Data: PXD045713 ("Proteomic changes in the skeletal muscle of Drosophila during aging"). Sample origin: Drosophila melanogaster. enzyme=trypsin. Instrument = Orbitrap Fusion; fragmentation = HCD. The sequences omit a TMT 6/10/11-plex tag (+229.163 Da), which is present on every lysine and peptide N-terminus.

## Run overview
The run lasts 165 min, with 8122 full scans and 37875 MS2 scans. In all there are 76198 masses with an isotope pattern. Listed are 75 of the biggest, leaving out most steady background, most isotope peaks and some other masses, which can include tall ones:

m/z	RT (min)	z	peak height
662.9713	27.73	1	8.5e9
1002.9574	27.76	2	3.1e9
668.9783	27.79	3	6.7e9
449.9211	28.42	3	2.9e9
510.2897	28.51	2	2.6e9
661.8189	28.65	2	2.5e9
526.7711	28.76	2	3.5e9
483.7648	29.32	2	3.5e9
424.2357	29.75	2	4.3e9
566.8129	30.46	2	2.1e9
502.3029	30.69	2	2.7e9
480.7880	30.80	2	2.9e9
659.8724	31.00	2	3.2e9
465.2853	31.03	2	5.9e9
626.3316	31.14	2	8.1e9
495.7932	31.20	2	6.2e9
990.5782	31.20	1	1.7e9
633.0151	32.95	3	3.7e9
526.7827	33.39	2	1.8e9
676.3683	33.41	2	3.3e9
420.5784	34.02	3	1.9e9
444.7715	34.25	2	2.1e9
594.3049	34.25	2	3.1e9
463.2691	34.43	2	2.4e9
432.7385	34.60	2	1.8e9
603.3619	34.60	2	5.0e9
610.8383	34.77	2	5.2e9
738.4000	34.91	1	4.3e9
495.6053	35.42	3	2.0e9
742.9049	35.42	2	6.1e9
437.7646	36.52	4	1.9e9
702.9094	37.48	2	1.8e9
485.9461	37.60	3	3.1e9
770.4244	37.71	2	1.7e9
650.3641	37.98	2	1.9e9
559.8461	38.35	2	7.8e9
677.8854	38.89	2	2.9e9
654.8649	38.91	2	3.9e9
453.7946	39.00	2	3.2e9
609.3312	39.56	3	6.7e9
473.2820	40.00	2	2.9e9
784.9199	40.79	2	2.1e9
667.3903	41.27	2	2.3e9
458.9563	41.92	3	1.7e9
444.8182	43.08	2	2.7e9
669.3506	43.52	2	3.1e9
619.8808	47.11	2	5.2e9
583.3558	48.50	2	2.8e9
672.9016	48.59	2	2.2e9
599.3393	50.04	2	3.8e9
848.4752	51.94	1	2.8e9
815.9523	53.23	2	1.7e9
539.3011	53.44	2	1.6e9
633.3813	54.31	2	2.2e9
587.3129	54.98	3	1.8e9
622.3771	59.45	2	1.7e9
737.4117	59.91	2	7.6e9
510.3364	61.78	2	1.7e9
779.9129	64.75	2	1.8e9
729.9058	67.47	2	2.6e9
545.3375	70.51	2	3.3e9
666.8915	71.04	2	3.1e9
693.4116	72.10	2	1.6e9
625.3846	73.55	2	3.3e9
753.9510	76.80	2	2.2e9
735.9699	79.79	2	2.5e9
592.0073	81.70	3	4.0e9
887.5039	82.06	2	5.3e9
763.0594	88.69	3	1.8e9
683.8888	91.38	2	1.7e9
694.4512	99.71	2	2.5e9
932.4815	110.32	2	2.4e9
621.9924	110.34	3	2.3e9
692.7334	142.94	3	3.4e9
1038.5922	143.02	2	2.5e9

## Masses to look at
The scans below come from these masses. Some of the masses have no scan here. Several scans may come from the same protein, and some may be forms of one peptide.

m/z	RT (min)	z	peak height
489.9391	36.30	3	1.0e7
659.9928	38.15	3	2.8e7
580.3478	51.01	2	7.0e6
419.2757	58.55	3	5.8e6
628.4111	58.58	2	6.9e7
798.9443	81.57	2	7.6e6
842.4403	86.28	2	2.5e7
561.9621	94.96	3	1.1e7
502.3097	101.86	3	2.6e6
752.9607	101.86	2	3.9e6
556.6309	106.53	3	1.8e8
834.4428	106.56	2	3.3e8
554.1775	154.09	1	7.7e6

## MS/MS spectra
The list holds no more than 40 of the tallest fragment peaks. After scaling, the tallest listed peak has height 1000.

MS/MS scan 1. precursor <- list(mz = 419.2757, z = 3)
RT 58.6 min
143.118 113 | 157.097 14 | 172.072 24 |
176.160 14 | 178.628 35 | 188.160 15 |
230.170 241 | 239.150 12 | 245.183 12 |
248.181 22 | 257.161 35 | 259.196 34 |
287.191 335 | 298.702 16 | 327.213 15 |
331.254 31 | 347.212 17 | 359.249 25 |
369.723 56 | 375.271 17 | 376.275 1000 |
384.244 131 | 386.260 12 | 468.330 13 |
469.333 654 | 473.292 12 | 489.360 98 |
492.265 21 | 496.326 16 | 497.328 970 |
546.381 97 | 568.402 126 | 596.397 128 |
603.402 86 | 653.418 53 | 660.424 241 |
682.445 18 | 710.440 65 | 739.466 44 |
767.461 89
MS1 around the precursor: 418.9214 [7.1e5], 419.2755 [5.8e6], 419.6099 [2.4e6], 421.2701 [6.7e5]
Candidates:
1. GPLVGGGIK, 0.99
From: Translation machinery-associated protein 7 homolog (CG13364, Q9XZS3)
Matched peaks:
* 157.10 = VG internal
* 172.07 = GGG internal
* 230.17 = tag ion
* 245.18 = y2 2+
* 259.20 = a1
* 287.19 = b1
* 359.25 = y1-NH3
* 376.28 = y1
* 384.24 = b2
* 469.33 = a3
* 489.36 = y2
* 497.33 = b3
* 546.38 = y3
* 568.40 = a4
* 596.40 = b4
* 603.40 = y4
* 653.42 = b5
* 660.42 = y5
* 682.45 = a6
* 710.44 = b6
* 739.47 = a7
* 767.46 = b7

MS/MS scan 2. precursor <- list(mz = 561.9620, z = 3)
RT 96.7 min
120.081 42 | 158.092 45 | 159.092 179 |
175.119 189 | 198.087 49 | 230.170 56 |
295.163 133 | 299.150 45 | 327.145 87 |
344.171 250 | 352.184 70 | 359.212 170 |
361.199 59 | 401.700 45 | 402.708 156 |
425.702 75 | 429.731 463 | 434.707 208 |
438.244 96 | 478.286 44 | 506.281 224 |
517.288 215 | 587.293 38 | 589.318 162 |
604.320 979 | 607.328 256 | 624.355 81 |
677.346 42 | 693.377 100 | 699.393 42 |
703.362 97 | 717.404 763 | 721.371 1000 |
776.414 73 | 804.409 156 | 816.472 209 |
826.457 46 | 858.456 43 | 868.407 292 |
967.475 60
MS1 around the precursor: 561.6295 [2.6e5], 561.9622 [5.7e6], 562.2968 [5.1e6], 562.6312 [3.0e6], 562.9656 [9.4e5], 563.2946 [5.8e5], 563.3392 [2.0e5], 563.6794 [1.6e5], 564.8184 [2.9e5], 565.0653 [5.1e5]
Candidates:
1. EFTNM(+15.99)VISGVWR, 0.99
From: Glucose-6-phosphate isomerase (Pgi, P52029)
Matched peaks:
* 120.08 = imm. F
* 158.09 = y1-NH3
* 159.09 = imm. W
* 175.12 = y1
* 230.17 = tag ion
* 344.17 = y2-NH3
* 359.21 = b1
* 361.20 = y2
* 478.29 = a2
* 506.28 = b2
* 517.29 = y4
* 587.29 = y5-NH3
* 589.32 = b3-H2O
* 604.32 = y5
* 607.33 = b3
* 693.38 = a4
* 699.39 = y6-H2O
* 703.36 = b4-H2O
* 717.40 = y6
* 721.37 = b4
* 804.41 = b5-CH4SO
* 816.47 = y7
* 868.41 = b5
* 967.48 = b6

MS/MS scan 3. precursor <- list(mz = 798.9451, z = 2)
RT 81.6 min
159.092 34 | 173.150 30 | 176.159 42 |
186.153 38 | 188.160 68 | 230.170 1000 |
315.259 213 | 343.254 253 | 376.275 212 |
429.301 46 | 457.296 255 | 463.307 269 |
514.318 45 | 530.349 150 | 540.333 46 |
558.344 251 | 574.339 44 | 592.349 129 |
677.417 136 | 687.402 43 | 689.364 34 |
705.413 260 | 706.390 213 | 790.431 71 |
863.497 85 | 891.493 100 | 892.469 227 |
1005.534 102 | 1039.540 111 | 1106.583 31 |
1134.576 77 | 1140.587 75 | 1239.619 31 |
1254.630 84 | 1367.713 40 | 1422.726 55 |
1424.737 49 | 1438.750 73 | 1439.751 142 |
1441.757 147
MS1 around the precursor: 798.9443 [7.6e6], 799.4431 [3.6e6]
Candidates:
1. LNTFWNESK, 0.99
From: choline-phosphate cytidylyltransferase (Pcyt2, Q9W0D9)
Matched peaks:
* 159.09 = imm. W
* 230.17 = tag ion
* 315.26 = a1
* 343.25 = b1
* 376.28 = y1
* 429.30 = a2
* 457.30 = b2
* 463.31 = y2
* 530.35 = a3
* 540.33 = b3-H2O
* 558.34 = b3
* 574.34 = y3-H2O
* 592.35 = y3
* 677.42 = a4
* 687.40 = b4-H2O
* 689.36 = y4-NH3
* 705.41 = b4
* 706.39 = y4
* 790.43 = p-NH3 2+
* 863.50 = a5
* 891.49 = b5
* 892.47 = y5
* 1005.53 = b6
* 1039.54 = y6
* 1106.58 = a7
* 1134.58 = b7
* 1140.59 = y7
* 1254.63 = y8

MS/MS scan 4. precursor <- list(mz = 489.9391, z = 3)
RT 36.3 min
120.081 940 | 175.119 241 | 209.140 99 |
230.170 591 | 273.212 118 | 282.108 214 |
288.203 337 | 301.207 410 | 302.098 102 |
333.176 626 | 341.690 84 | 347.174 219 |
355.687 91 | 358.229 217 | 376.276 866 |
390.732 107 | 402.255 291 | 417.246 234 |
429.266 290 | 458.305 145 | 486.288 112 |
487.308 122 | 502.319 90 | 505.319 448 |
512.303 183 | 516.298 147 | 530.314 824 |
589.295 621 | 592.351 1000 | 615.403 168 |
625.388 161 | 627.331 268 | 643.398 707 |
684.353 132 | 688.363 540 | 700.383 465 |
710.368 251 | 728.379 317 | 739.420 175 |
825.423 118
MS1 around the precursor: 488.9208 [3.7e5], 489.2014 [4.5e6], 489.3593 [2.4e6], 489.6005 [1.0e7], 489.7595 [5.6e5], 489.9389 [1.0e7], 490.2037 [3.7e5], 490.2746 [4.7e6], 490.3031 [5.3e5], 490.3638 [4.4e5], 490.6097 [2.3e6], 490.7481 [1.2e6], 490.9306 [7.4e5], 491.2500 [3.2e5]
Candidates:
1. QATLHVGDEIR, 0.90
From: Peripheral plasma membrane protein CASK (CASK, Q24210)
Matched peaks:
* 175.12 = y1
* 230.17 = tag ion
* 288.20 = y2
* 302.10 = GDE internal
* 358.23 = b1
* 390.73 = b5 2+
* 417.25 = y3
* 429.27 = b2
* 502.32 = a3
* 512.30 = b3-H2O
* 530.31 = b3
* 589.30 = y5
* 615.40 = a4
* 625.39 = b4-H2O
* 643.40 = b4
* 688.36 = y6
* 825.42 = y7

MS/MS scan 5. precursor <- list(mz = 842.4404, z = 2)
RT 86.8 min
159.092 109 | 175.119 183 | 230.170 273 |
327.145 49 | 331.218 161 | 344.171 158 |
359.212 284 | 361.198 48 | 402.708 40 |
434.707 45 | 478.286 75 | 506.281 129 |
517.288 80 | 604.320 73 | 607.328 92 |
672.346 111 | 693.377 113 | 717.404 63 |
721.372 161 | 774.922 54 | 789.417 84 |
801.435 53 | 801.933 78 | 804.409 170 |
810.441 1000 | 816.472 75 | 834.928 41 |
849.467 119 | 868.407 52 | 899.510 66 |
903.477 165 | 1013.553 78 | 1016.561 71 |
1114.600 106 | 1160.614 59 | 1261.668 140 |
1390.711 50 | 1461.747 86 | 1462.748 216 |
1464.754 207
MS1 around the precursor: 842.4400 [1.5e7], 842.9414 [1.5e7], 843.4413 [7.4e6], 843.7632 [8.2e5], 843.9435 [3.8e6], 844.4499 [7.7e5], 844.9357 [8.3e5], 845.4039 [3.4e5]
Same neutral mass as scan 2, at another charge, but 10 min earlier. Shared peaks include scan 2's b4, b5, y1, y2, y4, y5, y6 and y7.
Candidates:
1. EFTNM(+15.99)VISGVWR, 0.99
From: Glucose-6-phosphate isomerase (Pgi, P52029)
Matched peaks:
* 159.09 = imm. W
* 175.12 = y1
* 230.17 = tag ion
* 331.22 = a1
* 344.17 = y2-NH3
* 359.21 = b1
* 361.20 = y2
* 478.29 = a2
* 506.28 = b2
* 517.29 = y4
* 604.32 = y5
* 607.33 = b3
* 693.38 = a4
* 717.40 = y6
* 721.37 = b4
* 804.41 = b5-CH4SO
* 810.44 = p-CH4SO 2+
* 816.47 = y7
* 868.41 = b5
* 899.51 = y8-CH4SO
* 903.48 = b6-CH4SO
* 1013.55 = y9-CH4SO
* 1016.56 = b7-CH4SO
* 1114.60 = y10-CH4SO
* 1160.61 = b9-CH4SO
* 1261.67 = y11-CH4SO

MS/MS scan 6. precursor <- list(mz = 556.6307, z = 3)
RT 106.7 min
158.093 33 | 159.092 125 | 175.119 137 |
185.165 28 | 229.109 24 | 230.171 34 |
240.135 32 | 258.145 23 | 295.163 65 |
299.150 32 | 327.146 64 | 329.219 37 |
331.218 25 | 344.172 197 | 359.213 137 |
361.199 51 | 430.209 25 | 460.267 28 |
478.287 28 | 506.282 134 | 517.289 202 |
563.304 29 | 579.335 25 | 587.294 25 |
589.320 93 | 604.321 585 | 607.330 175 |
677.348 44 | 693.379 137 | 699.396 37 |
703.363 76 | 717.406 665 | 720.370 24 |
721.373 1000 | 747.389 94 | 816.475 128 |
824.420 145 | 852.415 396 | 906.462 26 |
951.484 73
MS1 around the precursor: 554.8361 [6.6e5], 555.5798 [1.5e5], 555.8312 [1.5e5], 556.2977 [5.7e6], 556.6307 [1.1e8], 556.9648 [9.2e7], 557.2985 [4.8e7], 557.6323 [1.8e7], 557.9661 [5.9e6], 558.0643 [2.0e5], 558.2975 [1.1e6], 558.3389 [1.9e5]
Compared with scan 2, this peptide measures about 15.99 Da lighter. Recurring here: scan 2's b3, b4, y1, y2, y4, y5, y6 and y7. Moved by the same mass: that scan's b5 to 852.42, b6 to 951.48.
Candidates:
1. EFTNMVISGVWR, 0.99
From: Glucose-6-phosphate isomerase (Pgi, P52029)
Matched peaks:
* 158.09 = y1-NH3
* 159.09 = imm. W
* 175.12 = y1
* 230.17 = tag ion
* 240.14 = ISG-H2O internal
* 258.15 = ISG internal
* 331.22 = a1
* 344.17 = y2-NH3
* 359.21 = b1
* 361.20 = y2
* 430.21 = SGVW internal
* 460.27 = y3
* 478.29 = a2
* 506.28 = b2
* 517.29 = y4
* 579.34 = a3
* 587.29 = y5-NH3
* 589.32 = b3-H2O
* 604.32 = y5
* 607.33 = b3
* 693.38 = a4
* 699.40 = y6-H2O
* 703.36 = b4-H2O
* 717.41 = y6
* 721.37 = b4
* 816.48 = y7
* 824.42 = a5
* 852.42 = b5
* 951.48 = b6

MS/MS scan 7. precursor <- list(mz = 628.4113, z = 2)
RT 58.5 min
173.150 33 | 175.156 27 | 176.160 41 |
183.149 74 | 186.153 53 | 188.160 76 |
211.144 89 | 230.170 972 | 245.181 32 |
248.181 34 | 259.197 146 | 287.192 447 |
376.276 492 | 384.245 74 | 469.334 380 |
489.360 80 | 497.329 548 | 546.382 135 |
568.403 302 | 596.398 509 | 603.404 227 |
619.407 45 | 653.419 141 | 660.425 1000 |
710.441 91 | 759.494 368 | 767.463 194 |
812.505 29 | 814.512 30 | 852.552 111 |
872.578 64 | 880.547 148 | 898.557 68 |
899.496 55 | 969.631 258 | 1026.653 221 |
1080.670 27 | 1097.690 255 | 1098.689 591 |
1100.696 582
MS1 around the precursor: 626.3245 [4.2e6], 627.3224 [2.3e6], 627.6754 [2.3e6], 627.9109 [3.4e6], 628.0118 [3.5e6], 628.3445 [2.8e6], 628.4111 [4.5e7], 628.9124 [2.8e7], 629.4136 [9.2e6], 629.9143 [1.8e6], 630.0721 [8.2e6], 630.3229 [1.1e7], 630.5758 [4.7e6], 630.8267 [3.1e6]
Same neutral mass as scan 1, in a different charge state and at about the same time. Shared peaks include that scan's b5, b6, b7, y1, y2, y3, y4 and y5.
Candidates:
1. GPLVGGGIK, 0.99
From: Translation machinery-associated protein 7 homolog (CG13364, Q9XZS3)
Matched peaks:
* 183.15 = PL-CO internal
* 211.14 = PL internal
* 230.17 = tag ion
* 259.20 = a1
* 287.19 = b1
* 376.28 = y1
* 384.25 = b2
* 469.33 = a3
* 489.36 = y2
* 497.33 = b3
* 546.38 = y3
* 568.40 = a4
* 596.40 = b4
* 603.40 = y4
* 619.41 = p-H2O 2+
* 653.42 = b5
* 660.43 = y5
* 710.44 = b6
* 759.49 = y6
* 767.46 = b7
* 852.55 = a8
* 872.58 = y7
* 880.55 = b8
* 969.63 = y8

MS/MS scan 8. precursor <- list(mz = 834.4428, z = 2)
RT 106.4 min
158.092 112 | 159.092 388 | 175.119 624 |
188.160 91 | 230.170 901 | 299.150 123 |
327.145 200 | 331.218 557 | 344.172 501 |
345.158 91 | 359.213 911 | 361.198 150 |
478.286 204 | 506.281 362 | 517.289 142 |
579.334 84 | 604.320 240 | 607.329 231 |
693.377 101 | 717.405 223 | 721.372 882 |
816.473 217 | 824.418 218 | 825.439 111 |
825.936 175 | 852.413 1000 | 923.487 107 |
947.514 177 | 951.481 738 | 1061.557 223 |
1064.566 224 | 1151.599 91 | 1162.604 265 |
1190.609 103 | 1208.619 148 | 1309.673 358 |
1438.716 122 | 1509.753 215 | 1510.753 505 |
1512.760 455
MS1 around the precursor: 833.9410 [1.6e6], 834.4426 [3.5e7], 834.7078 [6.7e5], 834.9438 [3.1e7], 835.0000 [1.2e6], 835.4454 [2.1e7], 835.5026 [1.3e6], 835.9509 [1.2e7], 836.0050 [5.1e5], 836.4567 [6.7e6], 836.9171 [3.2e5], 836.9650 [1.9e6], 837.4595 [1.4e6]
The same neutral mass as scan 6, in a different charge state and at about the same time. The peaks in common include that scan's b5, b6, y1, y2, y4, y5, y6 and y7.
Candidates:
1. EFTNMVISGVWR, 0.99
From: Glucose-6-phosphate isomerase (Pgi, P52029)
Matched peaks:
* 158.09 = y1-NH3
* 159.09 = imm. W
* 175.12 = y1
* 230.17 = tag ion
* 331.22 = a1
* 344.17 = y2-NH3
* 345.16 = NMV internal
* 359.21 = b1
* 361.20 = y2
* 478.29 = a2
* 506.28 = b2
* 517.29 = y4
* 579.33 = a3
* 604.32 = y5
* 607.33 = b3
* 693.38 = a4
* 717.41 = y6
* 721.37 = b4
* 816.47 = y7
* 824.42 = a5
* 825.44 = p-H2O 2+
* 825.94 = p-NH3 2+
* 852.41 = b5
* 923.49 = a6
* 947.51 = y8
* 951.48 = b6
* 1061.56 = y9
* 1064.57 = b7
* 1151.60 = b8
* 1162.60 = y10
* 1190.61 = b9-H2O
* 1208.62 = b9
* 1309.67 = y11

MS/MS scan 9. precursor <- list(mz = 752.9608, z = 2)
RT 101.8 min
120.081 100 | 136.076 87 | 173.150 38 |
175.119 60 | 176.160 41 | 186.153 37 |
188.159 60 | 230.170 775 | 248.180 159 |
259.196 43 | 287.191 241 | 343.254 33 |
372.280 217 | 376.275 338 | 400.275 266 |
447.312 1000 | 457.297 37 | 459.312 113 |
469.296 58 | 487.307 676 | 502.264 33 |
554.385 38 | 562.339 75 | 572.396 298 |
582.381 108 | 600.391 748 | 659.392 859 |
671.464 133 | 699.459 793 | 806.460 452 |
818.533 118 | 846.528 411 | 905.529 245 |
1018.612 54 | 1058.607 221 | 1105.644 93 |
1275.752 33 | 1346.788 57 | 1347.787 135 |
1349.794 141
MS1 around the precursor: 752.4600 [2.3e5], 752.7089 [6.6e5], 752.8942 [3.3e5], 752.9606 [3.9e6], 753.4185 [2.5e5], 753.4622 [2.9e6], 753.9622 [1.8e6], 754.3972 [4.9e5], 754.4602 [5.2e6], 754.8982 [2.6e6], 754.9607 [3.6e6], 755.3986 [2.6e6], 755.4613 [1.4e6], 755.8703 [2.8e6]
Candidates:
1. GLSIVFPDAK, 0.99
From: Sensory neuron membrane protein 1 (Snmp1, Q9VDD3)
Matched peaks:
* 120.08 = imm. F
* 230.17 = tag ion
* 259.20 = a1
* 287.19 = b1
* 372.28 = a2
* 376.28 = y1
* 400.28 = b2
* 447.31 = y2
* 459.31 = a3
* 469.30 = b3-H2O
* 487.31 = b3
* 562.34 = y3
* 572.40 = a4
* 582.38 = b4-H2O
* 600.39 = b4
* 659.39 = y4
* 671.46 = a5
* 699.46 = b5
* 806.46 = y5
* 818.53 = a6
* 846.53 = b6
* 905.53 = y6
* 1018.61 = y7
* 1058.61 = b8
* 1105.64 = y8

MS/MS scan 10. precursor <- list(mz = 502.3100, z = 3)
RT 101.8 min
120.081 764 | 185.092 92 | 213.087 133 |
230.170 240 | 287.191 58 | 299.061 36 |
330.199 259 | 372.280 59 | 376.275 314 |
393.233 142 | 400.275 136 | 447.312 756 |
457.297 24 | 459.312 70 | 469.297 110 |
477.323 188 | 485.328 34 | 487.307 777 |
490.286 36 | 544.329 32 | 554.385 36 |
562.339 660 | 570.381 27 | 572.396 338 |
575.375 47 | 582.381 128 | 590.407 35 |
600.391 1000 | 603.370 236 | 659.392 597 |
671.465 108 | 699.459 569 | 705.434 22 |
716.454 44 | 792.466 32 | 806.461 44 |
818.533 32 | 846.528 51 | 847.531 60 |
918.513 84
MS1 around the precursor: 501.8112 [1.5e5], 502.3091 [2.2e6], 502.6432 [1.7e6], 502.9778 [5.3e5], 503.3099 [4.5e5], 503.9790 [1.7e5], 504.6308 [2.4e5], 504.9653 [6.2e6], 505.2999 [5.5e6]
The same neutral mass as scan 9, in a different charge state and at about the same time. Recurring here: scan 9's b4, b5, b6, y1, y2, y3, y4 and y5.
Candidates:
1. GLSIVFPDAK, 0.99
From: Sensory neuron membrane protein 1 (Snmp1, Q9VDD3)
Matched peaks:
* 120.08 = imm. F
* 185.09 = PD-CO internal
* 213.09 = PD internal
* 230.17 = tag ion
* 287.19 = b1
* 330.20 = y4 2+
* 372.28 = a2
* 376.28 = y1
* 400.28 = b2
* 447.31 = y2
* 459.31 = a3
* 469.30 = b3-H2O
* 487.31 = b3
* 544.33 = y3-H2O
* 562.34 = y3
* 572.40 = a4
* 582.38 = b4-H2O
* 600.39 = b4
* 659.39 = y4
* 671.47 = a5
* 699.46 = b5
* 806.46 = y5
* 818.53 = a6
* 846.53 = b6
Likely co-fragmented peptide: YPLLSDLTK, 3+, precursor 503.31. Ions: y2 477.32, b2 490.29, y3 590.41, b3 603.37, y4 705.43, b4 716.45, y5 792.47, b6 918.51

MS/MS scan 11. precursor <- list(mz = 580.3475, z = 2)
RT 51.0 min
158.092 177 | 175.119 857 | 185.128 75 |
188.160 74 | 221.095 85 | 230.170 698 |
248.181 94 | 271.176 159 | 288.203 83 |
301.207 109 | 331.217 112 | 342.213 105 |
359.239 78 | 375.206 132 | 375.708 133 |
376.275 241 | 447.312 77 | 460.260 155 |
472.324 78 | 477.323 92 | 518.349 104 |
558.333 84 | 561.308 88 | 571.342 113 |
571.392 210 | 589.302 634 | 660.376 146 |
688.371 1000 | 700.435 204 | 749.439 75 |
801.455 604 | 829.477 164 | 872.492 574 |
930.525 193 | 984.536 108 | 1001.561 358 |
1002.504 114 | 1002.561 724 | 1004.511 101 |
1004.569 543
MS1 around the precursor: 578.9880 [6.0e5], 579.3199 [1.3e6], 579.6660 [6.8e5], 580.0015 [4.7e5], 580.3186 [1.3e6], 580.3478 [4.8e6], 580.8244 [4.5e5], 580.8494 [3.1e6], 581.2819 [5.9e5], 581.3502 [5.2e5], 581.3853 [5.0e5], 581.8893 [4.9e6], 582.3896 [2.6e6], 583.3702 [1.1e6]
Candidates:
1. TEEVIALR, 0.99
From: Kinesin-like protein (Klp31E, Q9NGN7)
Matched peaks:
* 158.09 = y1-NH3
* 175.12 = y1
* 185.13 = IA internal
* 230.17 = tag ion
* 271.18 = y2-NH3
* 288.20 = y2
* 331.22 = b1
* 342.21 = y3-NH3
* 359.24 = y3
* 460.26 = b2
* 472.32 = y4
* 561.31 = a3
* 571.34 = p-H2O 2+
* 571.39 = y5
* 589.30 = b3
* 660.38 = a4
* 688.37 = b4
* 700.44 = y6
* 801.46 = b5
* 829.48 = y7
* 872.49 = b6

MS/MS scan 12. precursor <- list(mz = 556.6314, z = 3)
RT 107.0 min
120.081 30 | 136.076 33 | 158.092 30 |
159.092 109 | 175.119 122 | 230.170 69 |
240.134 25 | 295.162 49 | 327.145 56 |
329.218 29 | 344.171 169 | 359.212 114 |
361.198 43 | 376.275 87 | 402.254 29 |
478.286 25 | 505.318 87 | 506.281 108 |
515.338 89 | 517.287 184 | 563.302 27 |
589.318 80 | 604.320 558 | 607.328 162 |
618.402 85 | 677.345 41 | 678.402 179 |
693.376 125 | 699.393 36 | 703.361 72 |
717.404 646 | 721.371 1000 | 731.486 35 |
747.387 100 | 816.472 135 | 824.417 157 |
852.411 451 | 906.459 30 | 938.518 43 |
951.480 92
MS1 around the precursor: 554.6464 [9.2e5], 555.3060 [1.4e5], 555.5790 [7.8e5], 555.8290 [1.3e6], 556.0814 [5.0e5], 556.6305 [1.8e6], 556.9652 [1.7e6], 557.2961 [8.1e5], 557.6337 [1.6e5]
The same neutral mass as scan 8, at another charge. Shared peaks include scan 8's b5, b6, y1, y2, y4, y5, y6 and y7.
Candidates:
1. EFTNMVISGVWR, 0.99
From: Glucose-6-phosphate isomerase (Pgi, P52029)
Matched peaks:
* 120.08 = imm. F
* 158.09 = y1-NH3
* 159.09 = imm. W
* 175.12 = y1
* 230.17 = tag ion
* 344.17 = y2-NH3
* 359.21 = b1
* 361.20 = y2
* 478.29 = a2
* 506.28 = b2
* 517.29 = y4
* 589.32 = b3-H2O
* 604.32 = y5
* 607.33 = b3
* 693.38 = a4
* 699.39 = y6-H2O
* 703.36 = b4-H2O
* 717.40 = y6
* 721.37 = b4
* 816.47 = y7
* 824.42 = a5
* 852.41 = b5
* 951.48 = b6

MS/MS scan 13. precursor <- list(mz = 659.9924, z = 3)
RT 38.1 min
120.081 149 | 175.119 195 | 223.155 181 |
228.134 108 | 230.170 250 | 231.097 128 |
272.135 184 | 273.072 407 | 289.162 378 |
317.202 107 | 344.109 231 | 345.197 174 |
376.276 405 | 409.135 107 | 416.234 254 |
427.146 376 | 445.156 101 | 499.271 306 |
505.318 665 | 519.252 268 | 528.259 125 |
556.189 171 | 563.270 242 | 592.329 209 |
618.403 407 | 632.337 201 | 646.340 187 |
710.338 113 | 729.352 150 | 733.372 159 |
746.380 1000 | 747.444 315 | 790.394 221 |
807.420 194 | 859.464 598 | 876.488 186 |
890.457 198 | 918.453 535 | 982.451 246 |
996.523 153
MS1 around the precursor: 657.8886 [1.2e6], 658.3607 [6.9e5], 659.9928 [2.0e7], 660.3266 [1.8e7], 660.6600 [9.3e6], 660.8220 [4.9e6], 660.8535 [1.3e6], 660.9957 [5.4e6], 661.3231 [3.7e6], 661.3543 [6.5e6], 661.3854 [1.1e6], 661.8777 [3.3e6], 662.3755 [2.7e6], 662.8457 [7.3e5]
Candidates:
1. DAM(+15.99)FSGQHINITENR, 0.99
From: Glucose-6-phosphate isomerase (Pgi, P52029)
Matched peaks:
* 120.08 = imm. F
* 175.12 = y1
* 228.13 = IN internal
* 230.17 = tag ion
* 231.10 = TE internal
* 272.14 = y2-NH3
* 289.16 = y2
* 317.20 = a1
* 345.20 = b1
* 416.23 = b2
* 499.27 = b3-CH4SO
* 519.25 = y4
* 563.27 = b3
* 632.34 = y5
* 646.34 = b4-CH4SO
* 710.34 = b4
* 729.35 = y6-NH3
* 733.37 = b5-CH4SO
* 746.38 = y6
* 790.39 = b6-CH4SO
* 859.46 = y7
* 918.45 = b7-CH4SO
* 982.45 = b7
* 996.52 = y8

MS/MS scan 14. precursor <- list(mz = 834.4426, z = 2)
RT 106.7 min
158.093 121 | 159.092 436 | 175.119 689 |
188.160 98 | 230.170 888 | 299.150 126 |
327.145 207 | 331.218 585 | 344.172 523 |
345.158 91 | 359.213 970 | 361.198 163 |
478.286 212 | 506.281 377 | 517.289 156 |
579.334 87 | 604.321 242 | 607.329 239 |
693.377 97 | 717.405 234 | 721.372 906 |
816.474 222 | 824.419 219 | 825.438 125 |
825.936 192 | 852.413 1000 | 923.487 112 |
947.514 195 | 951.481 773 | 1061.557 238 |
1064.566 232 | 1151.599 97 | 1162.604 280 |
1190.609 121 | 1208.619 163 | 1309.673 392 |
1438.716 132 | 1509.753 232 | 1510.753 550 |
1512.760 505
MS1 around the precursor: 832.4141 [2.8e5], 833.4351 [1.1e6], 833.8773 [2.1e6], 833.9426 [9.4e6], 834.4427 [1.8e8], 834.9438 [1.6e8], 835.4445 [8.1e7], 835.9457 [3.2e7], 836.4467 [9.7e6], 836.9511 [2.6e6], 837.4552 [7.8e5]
The same neutral mass as scan 6, in a different charge state and at about the same time. Shared peaks include that scan's b5, b6, y1, y2, y4, y5, y6 and y7.
Candidates:
1. EFTNMVISGVWR, 0.99
From: Glucose-6-phosphate isomerase (Pgi, P52029)
Matched peaks:
* 158.09 = y1-NH3
* 159.09 = imm. W
* 175.12 = y1
* 230.17 = tag ion
* 331.22 = a1
* 344.17 = y2-NH3
* 345.16 = NMV internal
* 359.21 = b1
* 361.20 = y2
* 478.29 = a2
* 506.28 = b2
* 517.29 = y4
* 579.33 = a3
* 604.32 = y5
* 607.33 = b3
* 693.38 = a4
* 717.41 = y6
* 721.37 = b4
* 816.47 = y7
* 824.42 = a5
* 825.44 = p-H2O 2+
* 825.94 = p-NH3 2+
* 852.41 = b5
* 923.49 = a6
* 947.51 = y8
* 951.48 = b6
* 1061.56 = y9
* 1064.57 = b7
* 1151.60 = b8
* 1162.60 = y10
* 1190.61 = b9-H2O
* 1208.62 = b9
* 1309.67 = y11

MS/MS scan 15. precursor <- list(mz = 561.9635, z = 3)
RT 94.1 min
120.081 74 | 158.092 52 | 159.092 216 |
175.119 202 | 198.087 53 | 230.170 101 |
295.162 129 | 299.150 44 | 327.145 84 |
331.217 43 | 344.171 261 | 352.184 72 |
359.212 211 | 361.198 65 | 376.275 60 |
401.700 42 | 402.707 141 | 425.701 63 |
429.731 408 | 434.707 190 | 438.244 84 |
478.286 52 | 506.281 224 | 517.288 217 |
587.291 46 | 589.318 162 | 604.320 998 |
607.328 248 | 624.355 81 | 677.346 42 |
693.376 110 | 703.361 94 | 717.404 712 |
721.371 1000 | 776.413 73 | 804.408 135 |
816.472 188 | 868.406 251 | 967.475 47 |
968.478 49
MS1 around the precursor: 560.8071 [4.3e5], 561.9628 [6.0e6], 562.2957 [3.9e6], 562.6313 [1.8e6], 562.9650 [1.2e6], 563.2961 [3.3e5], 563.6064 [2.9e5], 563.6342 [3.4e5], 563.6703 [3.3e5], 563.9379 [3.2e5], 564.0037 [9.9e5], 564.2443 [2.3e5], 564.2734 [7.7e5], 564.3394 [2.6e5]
The same neutral mass as scan 5, at another charge, but 7 min later. The peaks in common include that scan's b4, b5, y1, y2, y4, y5, y6 and y7.
Candidates:
1. EFTNM(+15.99)VISGVWR, 0.99
From: Glucose-6-phosphate isomerase (Pgi, P52029)
Matched peaks:
* 120.08 = imm. F
* 158.09 = y1-NH3
* 159.09 = imm. W
* 175.12 = y1
* 230.17 = tag ion
* 331.22 = a1
* 344.17 = y2-NH3
* 359.21 = b1
* 361.20 = y2
* 478.29 = a2
* 506.28 = b2
* 517.29 = y4
* 587.29 = y5-NH3
* 589.32 = b3-H2O
* 604.32 = y5
* 607.33 = b3
* 693.38 = a4
* 703.36 = b4-H2O
* 717.40 = y6
* 721.37 = b4
* 804.41 = b5-CH4SO
* 816.47 = y7
* 868.41 = b5
* 967.48 = b6
* 968.48 = b6 isotope

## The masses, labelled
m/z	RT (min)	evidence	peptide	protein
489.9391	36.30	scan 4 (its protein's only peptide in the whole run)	QATLHVGDEIR	CASK (rests on one peptide)
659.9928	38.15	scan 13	DAM(+15.99)FSGQHINITENR	Pgi
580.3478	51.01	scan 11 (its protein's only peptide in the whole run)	TEEVIALR	Klp31E (rests on one peptide)
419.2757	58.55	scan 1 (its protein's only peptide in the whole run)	GPLVGGGIK	CG13364 (rests on one peptide)
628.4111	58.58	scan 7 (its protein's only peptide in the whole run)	GPLVGGGIK	CG13364 (rests on one peptide)
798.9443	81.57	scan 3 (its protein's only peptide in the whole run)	LNTFWNESK	Pcyt2 (rests on one peptide)
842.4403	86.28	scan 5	EFTNM(+15.99)VISGVWR	Pgi
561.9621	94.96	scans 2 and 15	EFTNM(+15.99)VISGVWR	Pgi
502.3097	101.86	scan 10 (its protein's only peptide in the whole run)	GLSIVFPDAK	Snmp1 (rests on one peptide)
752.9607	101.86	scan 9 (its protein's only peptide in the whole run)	GLSIVFPDAK	Snmp1 (rests on one peptide)
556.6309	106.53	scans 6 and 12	EFTNMVISGVWR	Pgi
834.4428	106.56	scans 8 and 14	EFTNMVISGVWR	Pgi
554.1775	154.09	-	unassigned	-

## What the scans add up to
- Scans 2, 5, 6, 8, 12, 13, 14 and 15: 2 peptides of Glucose-6-phosphate isomerase (Pgi, P52029). These scans cover residues 87-101 and 136-147 of its 558 residues.